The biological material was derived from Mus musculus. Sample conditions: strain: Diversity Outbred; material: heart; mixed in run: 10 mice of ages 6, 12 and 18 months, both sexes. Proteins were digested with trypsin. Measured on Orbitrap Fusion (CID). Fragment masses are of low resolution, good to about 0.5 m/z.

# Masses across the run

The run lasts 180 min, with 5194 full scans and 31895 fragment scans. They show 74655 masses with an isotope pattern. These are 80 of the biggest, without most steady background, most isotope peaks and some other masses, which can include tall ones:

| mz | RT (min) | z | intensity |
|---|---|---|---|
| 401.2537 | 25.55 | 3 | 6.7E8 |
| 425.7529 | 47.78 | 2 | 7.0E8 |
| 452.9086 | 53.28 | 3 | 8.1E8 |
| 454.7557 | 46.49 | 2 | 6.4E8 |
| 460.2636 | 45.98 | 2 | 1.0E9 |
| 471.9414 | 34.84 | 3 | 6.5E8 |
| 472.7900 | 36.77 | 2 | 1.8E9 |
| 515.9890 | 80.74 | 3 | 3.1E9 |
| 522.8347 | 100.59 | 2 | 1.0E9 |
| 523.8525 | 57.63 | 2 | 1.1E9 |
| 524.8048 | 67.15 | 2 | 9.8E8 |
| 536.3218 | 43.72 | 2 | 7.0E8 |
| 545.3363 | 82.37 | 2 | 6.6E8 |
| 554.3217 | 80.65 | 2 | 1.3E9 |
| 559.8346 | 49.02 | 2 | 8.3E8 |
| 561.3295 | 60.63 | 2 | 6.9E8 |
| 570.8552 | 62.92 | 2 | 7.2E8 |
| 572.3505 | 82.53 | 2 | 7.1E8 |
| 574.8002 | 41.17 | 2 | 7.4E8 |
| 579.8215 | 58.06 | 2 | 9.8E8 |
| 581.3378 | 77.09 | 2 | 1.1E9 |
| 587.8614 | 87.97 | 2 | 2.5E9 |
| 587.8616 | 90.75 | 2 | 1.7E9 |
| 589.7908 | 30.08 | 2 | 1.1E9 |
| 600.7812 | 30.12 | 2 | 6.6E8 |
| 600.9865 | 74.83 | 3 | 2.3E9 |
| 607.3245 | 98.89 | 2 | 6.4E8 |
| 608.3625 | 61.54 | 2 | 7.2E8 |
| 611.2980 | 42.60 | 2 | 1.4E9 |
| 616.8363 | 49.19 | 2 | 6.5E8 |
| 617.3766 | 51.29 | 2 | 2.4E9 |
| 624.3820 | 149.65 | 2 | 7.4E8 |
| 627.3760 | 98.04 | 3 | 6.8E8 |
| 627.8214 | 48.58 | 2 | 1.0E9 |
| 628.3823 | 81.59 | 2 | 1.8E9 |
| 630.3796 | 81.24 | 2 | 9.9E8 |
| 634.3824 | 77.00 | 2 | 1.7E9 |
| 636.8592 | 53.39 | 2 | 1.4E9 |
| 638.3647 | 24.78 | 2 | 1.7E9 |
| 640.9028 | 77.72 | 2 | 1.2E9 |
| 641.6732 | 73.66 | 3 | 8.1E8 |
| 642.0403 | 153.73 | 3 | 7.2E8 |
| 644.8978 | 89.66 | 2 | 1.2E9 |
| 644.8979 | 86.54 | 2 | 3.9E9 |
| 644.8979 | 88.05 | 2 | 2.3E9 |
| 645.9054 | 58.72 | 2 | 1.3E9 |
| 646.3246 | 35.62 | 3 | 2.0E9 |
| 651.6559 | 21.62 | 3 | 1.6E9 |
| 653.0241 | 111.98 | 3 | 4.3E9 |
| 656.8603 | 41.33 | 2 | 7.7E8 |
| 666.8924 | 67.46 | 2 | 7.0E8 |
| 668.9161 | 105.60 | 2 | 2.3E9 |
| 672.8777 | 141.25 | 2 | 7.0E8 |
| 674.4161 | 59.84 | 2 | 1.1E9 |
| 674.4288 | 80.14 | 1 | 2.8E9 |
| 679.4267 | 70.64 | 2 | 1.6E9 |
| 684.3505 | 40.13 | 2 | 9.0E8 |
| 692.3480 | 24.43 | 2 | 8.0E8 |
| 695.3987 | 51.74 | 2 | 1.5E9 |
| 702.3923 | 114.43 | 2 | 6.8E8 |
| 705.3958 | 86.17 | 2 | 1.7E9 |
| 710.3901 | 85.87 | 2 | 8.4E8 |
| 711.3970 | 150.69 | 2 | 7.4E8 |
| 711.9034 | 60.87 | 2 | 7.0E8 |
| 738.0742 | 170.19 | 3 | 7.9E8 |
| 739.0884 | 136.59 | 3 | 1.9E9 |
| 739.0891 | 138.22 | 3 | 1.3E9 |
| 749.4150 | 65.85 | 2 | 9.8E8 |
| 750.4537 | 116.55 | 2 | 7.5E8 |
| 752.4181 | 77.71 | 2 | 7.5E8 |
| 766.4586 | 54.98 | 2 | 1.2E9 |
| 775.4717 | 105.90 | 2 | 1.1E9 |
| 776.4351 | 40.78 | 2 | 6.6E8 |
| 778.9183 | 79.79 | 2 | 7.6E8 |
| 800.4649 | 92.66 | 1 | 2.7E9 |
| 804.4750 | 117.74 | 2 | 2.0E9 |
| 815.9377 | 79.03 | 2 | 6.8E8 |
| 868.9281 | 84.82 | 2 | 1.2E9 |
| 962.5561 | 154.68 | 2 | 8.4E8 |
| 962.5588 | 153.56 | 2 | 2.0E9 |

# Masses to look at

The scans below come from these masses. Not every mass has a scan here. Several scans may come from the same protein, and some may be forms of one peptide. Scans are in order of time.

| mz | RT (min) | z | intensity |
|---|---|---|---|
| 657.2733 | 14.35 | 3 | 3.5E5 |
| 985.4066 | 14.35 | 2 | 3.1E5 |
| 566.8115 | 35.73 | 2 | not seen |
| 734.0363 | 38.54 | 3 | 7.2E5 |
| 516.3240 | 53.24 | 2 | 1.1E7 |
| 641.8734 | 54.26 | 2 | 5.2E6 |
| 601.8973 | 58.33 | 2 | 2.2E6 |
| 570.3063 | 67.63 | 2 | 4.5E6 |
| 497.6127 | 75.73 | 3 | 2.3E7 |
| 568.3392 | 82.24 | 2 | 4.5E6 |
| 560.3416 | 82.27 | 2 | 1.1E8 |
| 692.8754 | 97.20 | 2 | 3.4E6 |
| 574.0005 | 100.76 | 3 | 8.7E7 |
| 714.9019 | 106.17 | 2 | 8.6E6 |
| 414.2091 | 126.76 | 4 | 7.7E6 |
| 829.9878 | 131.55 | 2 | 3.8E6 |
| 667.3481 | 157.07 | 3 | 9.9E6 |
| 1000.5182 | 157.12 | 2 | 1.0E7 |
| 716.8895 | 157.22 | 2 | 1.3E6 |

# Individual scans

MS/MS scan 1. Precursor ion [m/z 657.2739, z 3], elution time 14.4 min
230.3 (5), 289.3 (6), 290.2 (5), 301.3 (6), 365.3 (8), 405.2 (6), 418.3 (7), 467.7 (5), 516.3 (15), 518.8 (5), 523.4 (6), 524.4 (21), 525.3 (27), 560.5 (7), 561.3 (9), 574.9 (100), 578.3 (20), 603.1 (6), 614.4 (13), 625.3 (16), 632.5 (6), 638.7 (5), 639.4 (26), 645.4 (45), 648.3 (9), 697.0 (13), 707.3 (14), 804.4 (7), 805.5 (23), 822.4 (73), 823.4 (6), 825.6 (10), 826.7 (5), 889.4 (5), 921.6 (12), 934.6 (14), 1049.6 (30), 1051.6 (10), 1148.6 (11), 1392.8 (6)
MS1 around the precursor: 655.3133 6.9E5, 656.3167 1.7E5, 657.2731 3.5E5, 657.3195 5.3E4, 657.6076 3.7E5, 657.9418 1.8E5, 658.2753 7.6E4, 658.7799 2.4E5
Fragment assignments:
b9++: 574.9
y6: 822.4
b5: 645.4
b8: 1049.6
b8++: 525.3
b6: 805.5
y4: 578.3
b4 or b8-H2O++: 516.3
b7: 934.6
y5: 707.3
b11++: 697.0
y7: 921.6
b9: 1148.6
y4-NH3: 561.3
y6-H2O: 804.4
y3: 418.3
y2: 289.3
b1: 301.3
b10++: 632.5
b11: 1392.8
y6 M+1: 823.4
b7++: 467.7
b14-H2O++: 889.4
y8++: 518.8
Top candidate: (+229.16)-AAGSEC(+57.02)EDVDEC(+57.02)ENR (confidence 99%)

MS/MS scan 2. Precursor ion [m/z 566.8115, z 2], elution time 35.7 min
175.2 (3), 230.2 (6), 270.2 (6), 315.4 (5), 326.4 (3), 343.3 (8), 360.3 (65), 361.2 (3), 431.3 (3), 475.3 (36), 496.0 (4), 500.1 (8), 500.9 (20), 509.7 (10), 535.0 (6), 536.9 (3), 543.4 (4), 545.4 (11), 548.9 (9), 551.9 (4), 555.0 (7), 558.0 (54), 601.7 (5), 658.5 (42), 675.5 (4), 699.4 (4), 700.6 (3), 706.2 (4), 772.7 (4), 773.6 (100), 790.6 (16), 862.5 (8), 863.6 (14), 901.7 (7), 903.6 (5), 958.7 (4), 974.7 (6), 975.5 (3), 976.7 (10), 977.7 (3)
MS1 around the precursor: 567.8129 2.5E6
Fragment assignments:
b5: 773.6
y3: 360.3
precursor-H2O++: 558.0
b4: 658.5
y4: 475.3
y7: 790.6
b1: 343.3
b6: 901.7
a1: 315.4
b7: 958.7
b3: 543.4
y3 M+1: 361.2
y1: 175.2
Top candidate: (+229.16)-LSIDDQGR (confidence 99%)

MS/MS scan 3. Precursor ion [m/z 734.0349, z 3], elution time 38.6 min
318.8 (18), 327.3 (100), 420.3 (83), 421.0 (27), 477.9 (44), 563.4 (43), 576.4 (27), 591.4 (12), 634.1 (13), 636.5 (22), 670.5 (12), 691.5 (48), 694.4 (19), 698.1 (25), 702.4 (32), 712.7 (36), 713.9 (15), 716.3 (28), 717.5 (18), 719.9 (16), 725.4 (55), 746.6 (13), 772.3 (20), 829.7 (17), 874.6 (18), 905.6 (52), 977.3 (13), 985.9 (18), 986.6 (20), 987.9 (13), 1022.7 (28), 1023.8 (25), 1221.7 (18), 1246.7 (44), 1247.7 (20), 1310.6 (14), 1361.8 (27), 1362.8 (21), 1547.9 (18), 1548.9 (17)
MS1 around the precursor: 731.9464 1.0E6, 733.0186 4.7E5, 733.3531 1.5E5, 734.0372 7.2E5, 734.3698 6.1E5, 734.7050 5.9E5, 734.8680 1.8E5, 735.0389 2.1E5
Fragment assignments:
b1: 327.3
y7++: 420.3
y8++: 477.9
b10: 1246.7
b11: 1361.8
y5-NH3: 636.5
b11 M+1: 1362.8
b10 M+1: 1247.7
b13: 1547.9
b6: 874.6
b13 M+1: 1548.9
b5: 746.6
Top candidate: (+229.16)-PSGFQQIGSDDGEPPRQR (confidence 90%)

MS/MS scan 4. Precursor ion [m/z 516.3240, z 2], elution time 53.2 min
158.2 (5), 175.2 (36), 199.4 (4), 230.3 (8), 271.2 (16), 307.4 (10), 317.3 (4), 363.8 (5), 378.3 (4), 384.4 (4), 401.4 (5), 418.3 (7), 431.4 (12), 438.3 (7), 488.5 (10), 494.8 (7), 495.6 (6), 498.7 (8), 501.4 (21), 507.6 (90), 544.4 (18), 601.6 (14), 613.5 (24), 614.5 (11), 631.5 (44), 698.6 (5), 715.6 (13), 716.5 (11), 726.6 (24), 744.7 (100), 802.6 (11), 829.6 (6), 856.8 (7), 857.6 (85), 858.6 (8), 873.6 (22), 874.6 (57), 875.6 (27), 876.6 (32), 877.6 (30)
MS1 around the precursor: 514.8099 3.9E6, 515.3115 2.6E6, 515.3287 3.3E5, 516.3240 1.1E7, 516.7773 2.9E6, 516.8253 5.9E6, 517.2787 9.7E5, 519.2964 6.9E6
Fragment assignments:
b5: 744.7
precursor-H2O++: 507.6
b6: 857.6
b4: 631.5
y1: 175.2
b5-H2O: 726.6
b4-H2O: 613.5
b3: 544.4
y2-NH3: 271.2
y5: 601.6
y6: 715.6
b2: 431.4
y4: 488.5
b6 M+1: 858.6
a6: 829.6
y3: 401.4
y1-NH3: 158.2
y6-NH3: 698.6
b1: 317.3
y3-NH3: 384.4
Top candidate: (+229.16)-SNISILR (confidence 99%)

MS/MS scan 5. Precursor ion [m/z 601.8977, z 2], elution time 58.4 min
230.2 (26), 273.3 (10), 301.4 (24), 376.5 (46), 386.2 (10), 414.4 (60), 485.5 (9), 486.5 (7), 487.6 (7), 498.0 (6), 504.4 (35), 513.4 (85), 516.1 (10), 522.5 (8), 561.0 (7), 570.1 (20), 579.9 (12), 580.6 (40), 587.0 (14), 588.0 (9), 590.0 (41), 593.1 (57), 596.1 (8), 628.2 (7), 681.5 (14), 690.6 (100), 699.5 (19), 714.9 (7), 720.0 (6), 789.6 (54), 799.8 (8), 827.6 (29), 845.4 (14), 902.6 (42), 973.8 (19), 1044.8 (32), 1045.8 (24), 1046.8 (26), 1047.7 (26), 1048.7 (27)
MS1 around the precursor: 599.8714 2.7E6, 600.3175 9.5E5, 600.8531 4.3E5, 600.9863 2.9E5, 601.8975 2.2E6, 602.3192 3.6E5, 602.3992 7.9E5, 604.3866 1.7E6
Fragment assignments:
y4: 690.6
b3: 513.4
b2: 414.4
precursor-H2O++: 593.1
y5: 789.6
y1: 376.5
y6: 902.6
y2: 504.4
b6: 827.6
b1: 301.4
b5: 699.5
b5-H2O: 681.5
a2 or y5-H2O++: 386.2
a1: 273.3
a3: 485.5
a6: 799.8
Top candidate: (+229.16)-ALVSVQK(+229.16) (confidence 95%)

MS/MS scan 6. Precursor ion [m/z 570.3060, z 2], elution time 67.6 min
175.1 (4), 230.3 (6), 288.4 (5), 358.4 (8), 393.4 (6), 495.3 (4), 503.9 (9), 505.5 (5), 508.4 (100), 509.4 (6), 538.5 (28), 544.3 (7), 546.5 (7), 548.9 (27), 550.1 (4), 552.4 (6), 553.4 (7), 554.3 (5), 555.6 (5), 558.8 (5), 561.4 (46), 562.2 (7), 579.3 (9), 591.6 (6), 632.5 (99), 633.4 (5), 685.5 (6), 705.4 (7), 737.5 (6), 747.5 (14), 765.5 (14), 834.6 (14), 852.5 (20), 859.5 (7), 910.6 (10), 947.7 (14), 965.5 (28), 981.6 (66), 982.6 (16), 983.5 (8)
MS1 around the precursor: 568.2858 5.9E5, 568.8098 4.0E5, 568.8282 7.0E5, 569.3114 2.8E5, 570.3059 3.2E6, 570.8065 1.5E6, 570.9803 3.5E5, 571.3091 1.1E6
Fragment assignments:
b2: 508.4
y5: 632.5
b6: 965.5
b5: 852.5
b5-H2O: 834.6
b4: 765.5
b6-H2O: 947.7
y6: 747.5
b3: 579.3
y3-NH3: 358.4
y4-NH3: 544.3
b2 M+1: 509.4
b1: 393.4
a4: 737.5
y2: 288.4
y5 M+1: 633.4
y1: 175.1
Top candidate: (+229.16)-YDAWSLR (confidence 99%)

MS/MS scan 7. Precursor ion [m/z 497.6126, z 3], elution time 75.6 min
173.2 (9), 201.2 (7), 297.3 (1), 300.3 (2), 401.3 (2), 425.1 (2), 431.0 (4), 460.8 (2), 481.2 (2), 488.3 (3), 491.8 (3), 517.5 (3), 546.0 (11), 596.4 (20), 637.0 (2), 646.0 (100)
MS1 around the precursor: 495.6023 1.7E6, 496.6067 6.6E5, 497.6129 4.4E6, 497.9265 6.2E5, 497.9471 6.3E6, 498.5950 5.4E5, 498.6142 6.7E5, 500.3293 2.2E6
Fragment assignments:
y9++: 646.0
y8++: 596.4
y7++: 546.0
a2: 173.2
b2: 201.2
y9+++: 431.0
precursor-H2O+++: 491.8
y6++: 517.5
y9-H2O++: 637.0
b3: 300.3
b4: 401.3
Top candidate: TVVTGIEMFHK(+229.16) (confidence 99%)

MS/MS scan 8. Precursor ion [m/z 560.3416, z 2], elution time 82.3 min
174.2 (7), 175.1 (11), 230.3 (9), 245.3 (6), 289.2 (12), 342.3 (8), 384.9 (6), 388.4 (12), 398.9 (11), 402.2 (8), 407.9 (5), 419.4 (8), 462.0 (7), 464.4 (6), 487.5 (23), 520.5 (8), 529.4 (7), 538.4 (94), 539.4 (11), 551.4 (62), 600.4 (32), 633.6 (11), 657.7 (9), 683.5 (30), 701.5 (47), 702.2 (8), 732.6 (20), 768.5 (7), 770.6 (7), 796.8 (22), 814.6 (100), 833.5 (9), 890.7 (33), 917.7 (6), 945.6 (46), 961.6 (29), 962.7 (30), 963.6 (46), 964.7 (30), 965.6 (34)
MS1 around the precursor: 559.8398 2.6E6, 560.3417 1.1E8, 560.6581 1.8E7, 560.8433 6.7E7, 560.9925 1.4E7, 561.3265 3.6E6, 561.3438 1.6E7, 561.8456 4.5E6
Fragment assignments:
b6: 814.6
precursor-H2O++: 551.4
b5: 701.5
b7: 945.6
b4: 600.4
b5-H2O: 683.5
b3: 487.5
y6: 732.6
y2-NH3: 289.2
b2: 388.4
y1: 175.1
y5: 633.6
y7: 833.5
y4: 520.5
y3-NH3: 402.2
y3: 419.4
a7: 917.7
Top candidate: (+229.16)-GTVLTLMR (confidence 99%)

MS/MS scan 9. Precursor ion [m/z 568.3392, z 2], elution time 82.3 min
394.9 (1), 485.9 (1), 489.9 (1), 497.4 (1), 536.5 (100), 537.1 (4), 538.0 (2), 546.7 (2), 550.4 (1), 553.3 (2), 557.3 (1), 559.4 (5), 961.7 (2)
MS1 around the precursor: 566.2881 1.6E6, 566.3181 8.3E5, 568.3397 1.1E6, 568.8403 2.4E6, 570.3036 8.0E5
Fragment assignments:
y4: 536.5
precursor-H2O++: 559.4
Top candidate: (+229.16)-GTVLTLM(+15.99)R (confidence 80%)

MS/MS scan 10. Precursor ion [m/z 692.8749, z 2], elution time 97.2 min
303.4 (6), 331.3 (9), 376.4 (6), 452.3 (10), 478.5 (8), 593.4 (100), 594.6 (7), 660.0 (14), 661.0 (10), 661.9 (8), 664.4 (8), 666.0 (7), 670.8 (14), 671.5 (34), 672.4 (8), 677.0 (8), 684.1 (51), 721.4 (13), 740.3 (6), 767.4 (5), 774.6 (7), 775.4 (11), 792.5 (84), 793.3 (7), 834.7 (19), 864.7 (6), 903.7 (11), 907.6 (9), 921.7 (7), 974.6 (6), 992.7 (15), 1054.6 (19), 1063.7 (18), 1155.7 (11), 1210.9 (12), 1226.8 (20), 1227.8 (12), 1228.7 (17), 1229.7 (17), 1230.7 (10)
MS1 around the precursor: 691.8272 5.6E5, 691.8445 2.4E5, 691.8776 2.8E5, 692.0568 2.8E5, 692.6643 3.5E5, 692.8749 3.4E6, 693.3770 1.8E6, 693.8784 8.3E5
Fragment assignments:
b3: 593.4
y7: 792.5
precursor-H2O++: 684.1
y9: 1054.6
b8: 1063.7
b7: 992.7
b4: 721.4
b9: 1210.9
b1: 331.3
y8: 907.6
y6: 664.4
b2: 478.5
b3 M+1: 594.6
y7-H2O: 774.6
b6: 921.7
b7-H2O: 974.6
y3-NH3: 376.4
a1: 303.4
Top candidate: (+229.16)-TFDQISAAFR (confidence 99%)

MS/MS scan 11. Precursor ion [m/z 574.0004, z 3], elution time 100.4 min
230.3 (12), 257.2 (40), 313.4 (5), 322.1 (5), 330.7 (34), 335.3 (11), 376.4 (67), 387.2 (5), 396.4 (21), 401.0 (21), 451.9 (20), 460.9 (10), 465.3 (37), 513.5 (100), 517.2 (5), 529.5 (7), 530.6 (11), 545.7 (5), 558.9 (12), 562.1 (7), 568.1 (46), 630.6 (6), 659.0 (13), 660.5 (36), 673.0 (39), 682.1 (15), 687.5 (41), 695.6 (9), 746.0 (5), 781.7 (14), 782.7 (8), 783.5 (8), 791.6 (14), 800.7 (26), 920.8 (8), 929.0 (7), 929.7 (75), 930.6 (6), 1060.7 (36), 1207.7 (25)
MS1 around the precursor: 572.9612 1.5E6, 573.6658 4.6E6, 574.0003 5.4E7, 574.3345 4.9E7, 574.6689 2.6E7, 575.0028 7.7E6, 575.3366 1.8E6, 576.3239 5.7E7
Compared with scan 7, this peptide measures about 229.16 Da heavier. Shared peaks include scan 7's y6++ and y7++. Shifted by that mass: scan 7's b3 to 529.5, b4 to 630.6.
Fragment assignments:
y2: 513.5
b7: 929.7
y1: 376.4
precursor-H2O+++: 568.1
b5: 687.5
b10++: 673.0
b7++: 465.3
y3: 660.5
b8: 1060.7
y3++: 330.7
b6: 800.7
b9: 1207.7
y4++: 396.4
b6++: 401.0
y5-H2O++: 451.9
y4: 791.6
b5-H2O++: 335.3
y5++: 460.9
y10++: 695.6
y5: 920.8
b3: 529.5
b7 M+1: 930.6
b4: 630.6
y7++: 545.7
y6++: 517.2
Top candidate: (+229.16)-TVVTGIEMFHK(+229.16) (confidence 99%)

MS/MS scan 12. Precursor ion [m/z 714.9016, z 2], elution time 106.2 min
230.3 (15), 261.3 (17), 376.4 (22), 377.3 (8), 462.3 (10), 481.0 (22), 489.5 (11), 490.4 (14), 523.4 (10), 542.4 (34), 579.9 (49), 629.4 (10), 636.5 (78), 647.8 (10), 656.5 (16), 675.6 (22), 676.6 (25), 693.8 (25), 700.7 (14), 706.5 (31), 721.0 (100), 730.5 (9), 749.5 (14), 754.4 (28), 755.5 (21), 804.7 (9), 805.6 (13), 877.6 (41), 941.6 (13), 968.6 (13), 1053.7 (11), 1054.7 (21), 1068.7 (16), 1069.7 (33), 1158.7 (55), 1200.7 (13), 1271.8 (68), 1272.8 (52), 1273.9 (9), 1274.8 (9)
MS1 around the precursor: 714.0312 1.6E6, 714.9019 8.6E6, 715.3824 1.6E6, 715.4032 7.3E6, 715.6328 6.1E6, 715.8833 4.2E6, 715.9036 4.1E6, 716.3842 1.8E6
Fragment assignments:
b4: 754.4
y1: 376.4
y3: 675.6
y6: 1068.7
y2: 489.5
b6: 1053.7
b2: 462.3
y4: 804.7
Top candidate: (+229.16)-MTYEWLK(+229.16) (confidence 85%)

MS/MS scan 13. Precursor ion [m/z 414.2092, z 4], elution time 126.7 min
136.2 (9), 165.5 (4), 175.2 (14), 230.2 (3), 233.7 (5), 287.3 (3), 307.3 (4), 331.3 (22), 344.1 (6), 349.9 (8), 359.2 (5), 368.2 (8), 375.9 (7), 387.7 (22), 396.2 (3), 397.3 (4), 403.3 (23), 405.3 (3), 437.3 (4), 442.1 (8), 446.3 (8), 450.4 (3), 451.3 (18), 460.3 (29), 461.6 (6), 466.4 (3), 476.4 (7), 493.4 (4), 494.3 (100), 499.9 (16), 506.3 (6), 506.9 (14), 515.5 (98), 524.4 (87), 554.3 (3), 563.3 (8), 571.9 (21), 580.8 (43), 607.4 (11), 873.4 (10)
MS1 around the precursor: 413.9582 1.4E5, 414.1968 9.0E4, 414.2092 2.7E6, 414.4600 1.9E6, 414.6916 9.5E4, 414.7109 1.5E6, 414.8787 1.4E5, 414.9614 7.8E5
Fragment assignments:
b2: 494.3
y8-H2O++: 515.5
y8++: 524.4
y9++: 580.8
y7++ or b6++: 460.3
b1: 331.3
y9-H2O++: 571.9
b6-H2O++ or y7-H2O++: 451.3
b7-H2O++: 499.9
y1: 175.2
b3: 607.4
immonium Y: 136.2
y5++: 368.2
b2-H2O: 476.4
a2: 466.4
Top candidate: (+229.16)-TYLQALPYFDR plus a calcium ion in place of two protons (+37.947 Da), site not determined (confidence 70%); else (+229.16)-QQLC(+57.02)C(+57.02)QRFER (confidence 5%)
The evidence is split between these peptides.

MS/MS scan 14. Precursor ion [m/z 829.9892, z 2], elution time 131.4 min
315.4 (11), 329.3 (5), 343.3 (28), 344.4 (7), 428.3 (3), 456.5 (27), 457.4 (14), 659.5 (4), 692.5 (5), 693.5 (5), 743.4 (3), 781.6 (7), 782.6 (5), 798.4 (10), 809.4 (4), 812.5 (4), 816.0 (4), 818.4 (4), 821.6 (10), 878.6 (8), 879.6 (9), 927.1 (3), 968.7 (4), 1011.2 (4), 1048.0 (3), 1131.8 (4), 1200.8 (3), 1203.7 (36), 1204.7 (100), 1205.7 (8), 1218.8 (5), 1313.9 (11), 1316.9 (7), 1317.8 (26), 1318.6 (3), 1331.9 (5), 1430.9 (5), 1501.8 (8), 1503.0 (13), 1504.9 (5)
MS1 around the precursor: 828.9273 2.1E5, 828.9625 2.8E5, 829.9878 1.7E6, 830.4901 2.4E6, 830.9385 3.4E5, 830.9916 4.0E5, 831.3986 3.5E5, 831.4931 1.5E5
Fragment assignments:
y11: 1203.7
b1: 343.3
b2: 456.5
b10-NH3: 1313.9
a1: 315.4
y8: 878.6
y12: 1316.9
b5: 781.6
y3: 329.3
y6: 692.5
a2: 428.3
b9-NH3: 1200.8
Top candidate: (+229.16)-LLPVESVYSIPGR (confidence 60%)

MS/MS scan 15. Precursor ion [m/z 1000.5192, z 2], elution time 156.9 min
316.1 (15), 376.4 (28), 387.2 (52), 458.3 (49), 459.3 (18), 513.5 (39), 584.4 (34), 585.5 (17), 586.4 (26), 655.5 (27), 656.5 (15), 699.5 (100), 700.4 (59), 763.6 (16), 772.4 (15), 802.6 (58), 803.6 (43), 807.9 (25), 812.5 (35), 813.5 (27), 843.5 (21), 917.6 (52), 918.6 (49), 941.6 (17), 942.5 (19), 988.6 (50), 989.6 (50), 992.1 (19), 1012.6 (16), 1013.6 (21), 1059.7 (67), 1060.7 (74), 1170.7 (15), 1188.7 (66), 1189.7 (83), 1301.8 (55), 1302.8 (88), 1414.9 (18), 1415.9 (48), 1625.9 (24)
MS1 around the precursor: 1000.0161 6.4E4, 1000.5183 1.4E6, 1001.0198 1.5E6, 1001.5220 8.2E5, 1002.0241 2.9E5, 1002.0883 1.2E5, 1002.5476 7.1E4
Fragment assignments:
b7: 699.5
y8: 1059.7
y9: 1188.7
b7 M+1: 700.4
y5: 802.6
y10: 1301.8
y6: 917.6
b4: 387.2
y7: 988.6
b5: 458.3
y2: 513.5
b8: 812.5
y3: 584.4
y1: 376.4
y4: 655.5
b6: 586.4
y13++: 807.9
b5 M+1: 459.3
y11: 1414.9
b9: 941.6
y3 M+1: 585.5
b10: 1012.6
b3: 316.1
y12++: 772.4
y9-H2O or a12: 1170.7
y4 M+1: 656.5
Top candidate: (+42.01)-GSEAAQLLEAADFAAHK(+229.16) (confidence 99%)

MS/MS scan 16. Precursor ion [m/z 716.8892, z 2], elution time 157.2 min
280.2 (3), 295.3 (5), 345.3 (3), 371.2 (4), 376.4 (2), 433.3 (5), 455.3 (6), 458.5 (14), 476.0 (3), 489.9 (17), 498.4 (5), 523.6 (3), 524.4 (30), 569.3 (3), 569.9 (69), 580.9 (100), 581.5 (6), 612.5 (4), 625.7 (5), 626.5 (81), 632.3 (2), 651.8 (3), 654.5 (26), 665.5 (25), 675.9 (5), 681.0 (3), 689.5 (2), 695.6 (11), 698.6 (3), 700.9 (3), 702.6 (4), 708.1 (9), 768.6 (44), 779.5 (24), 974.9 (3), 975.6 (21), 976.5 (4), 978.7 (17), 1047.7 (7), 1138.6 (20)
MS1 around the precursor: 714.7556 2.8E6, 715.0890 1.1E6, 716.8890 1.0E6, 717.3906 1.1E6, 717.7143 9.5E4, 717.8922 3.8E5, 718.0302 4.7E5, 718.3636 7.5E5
Fragment assignments:
a4: 626.5
b5: 768.6
b4: 654.5
y5: 665.5
y6: 779.5
y8: 975.6
b8: 1138.6
b7: 978.7
b2: 458.5
precursor-H2O++: 708.1
y3: 455.3
y2: 295.3
y8 M+1: 976.5
b1: 345.3
Top candidate: (+229.16)-DIPVNPLC(+57.02)IY (confidence 99%)

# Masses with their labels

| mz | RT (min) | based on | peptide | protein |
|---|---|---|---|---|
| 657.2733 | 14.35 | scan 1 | (+229.16)-AAGSEC(+57.02)EDVDEC(+57.02)ENR | Ltbp4 |
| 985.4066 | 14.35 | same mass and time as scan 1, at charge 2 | (+229.16)-AAGSEC(+57.02)EDVDEC(+57.02)ENR | Ltbp4 |
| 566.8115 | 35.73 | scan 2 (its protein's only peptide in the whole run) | (+229.16)-LSIDDQGR | Ttc4 (rests on one peptide) |
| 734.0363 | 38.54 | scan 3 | (+229.16)-PSGFQQIGSDDGEPPRQR | Slc2a4 |
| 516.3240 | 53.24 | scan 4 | (+229.16)-SNISILR | Cdh2 |
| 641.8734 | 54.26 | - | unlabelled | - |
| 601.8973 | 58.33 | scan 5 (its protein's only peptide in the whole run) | (+229.16)-ALVSVQK(+229.16) | Abcc8 (rests on one peptide) |
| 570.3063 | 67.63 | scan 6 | (+229.16)-YDAWSLR | Anxa7 |
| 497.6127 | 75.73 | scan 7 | TVVTGIEMFHK(+229.16) | Tufm |
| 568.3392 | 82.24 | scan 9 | (+229.16)-GTVLTLM(+15.99)R (uncertain) | Slc25a20, if the peptide is right |
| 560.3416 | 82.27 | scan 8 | (+229.16)-GTVLTLMR | Slc25a20 |
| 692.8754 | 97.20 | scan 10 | (+229.16)-TFDQISAAFR | Slc2a4 |
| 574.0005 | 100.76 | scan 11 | (+229.16)-TVVTGIEMFHK(+229.16) | Tufm |
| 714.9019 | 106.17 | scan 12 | (+229.16)-MTYEWLK(+229.16) | Slc25a20 |
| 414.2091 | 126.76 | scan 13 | (+229.16)-TYLQALPYFDR and a calcium ion in place of two protons (+37.947 Da), position not fixed by the fragments (uncertain) | Ndufs2, if the peptide is right |
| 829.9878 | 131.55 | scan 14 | (+229.16)-LLPVESVYSIPGR (uncertain) | Tufm, if the peptide is right |
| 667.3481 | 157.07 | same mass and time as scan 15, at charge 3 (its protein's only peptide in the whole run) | (+42.01)-GSEAAQLLEAADFAAHK(+229.16) | Hddc3 (rests on one peptide) |
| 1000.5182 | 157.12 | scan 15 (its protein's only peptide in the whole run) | (+42.01)-GSEAAQLLEAADFAAHK(+229.16) | Hddc3 (rests on one peptide) |
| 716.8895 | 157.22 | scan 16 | (+229.16)-DIPVNPLC(+57.02)IY | Serpinc1 |

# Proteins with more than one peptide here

- Scans 3 and 10: 2 peptides of Solute carrier family 2, facilitated glucose transporter member 4 (Slc2a4, P14142). These scans cover residues 2-19 and 475-484 of its 509 residues.
- Scans 8 and 12: 2 peptides of Mitochondrial carnitine/acylcarnitine carrier protein (Slc25a20, Q9Z2Z6). These scans cover residues 171-178 and 188-194 of its 301 residues. Scan 9 may belong here too.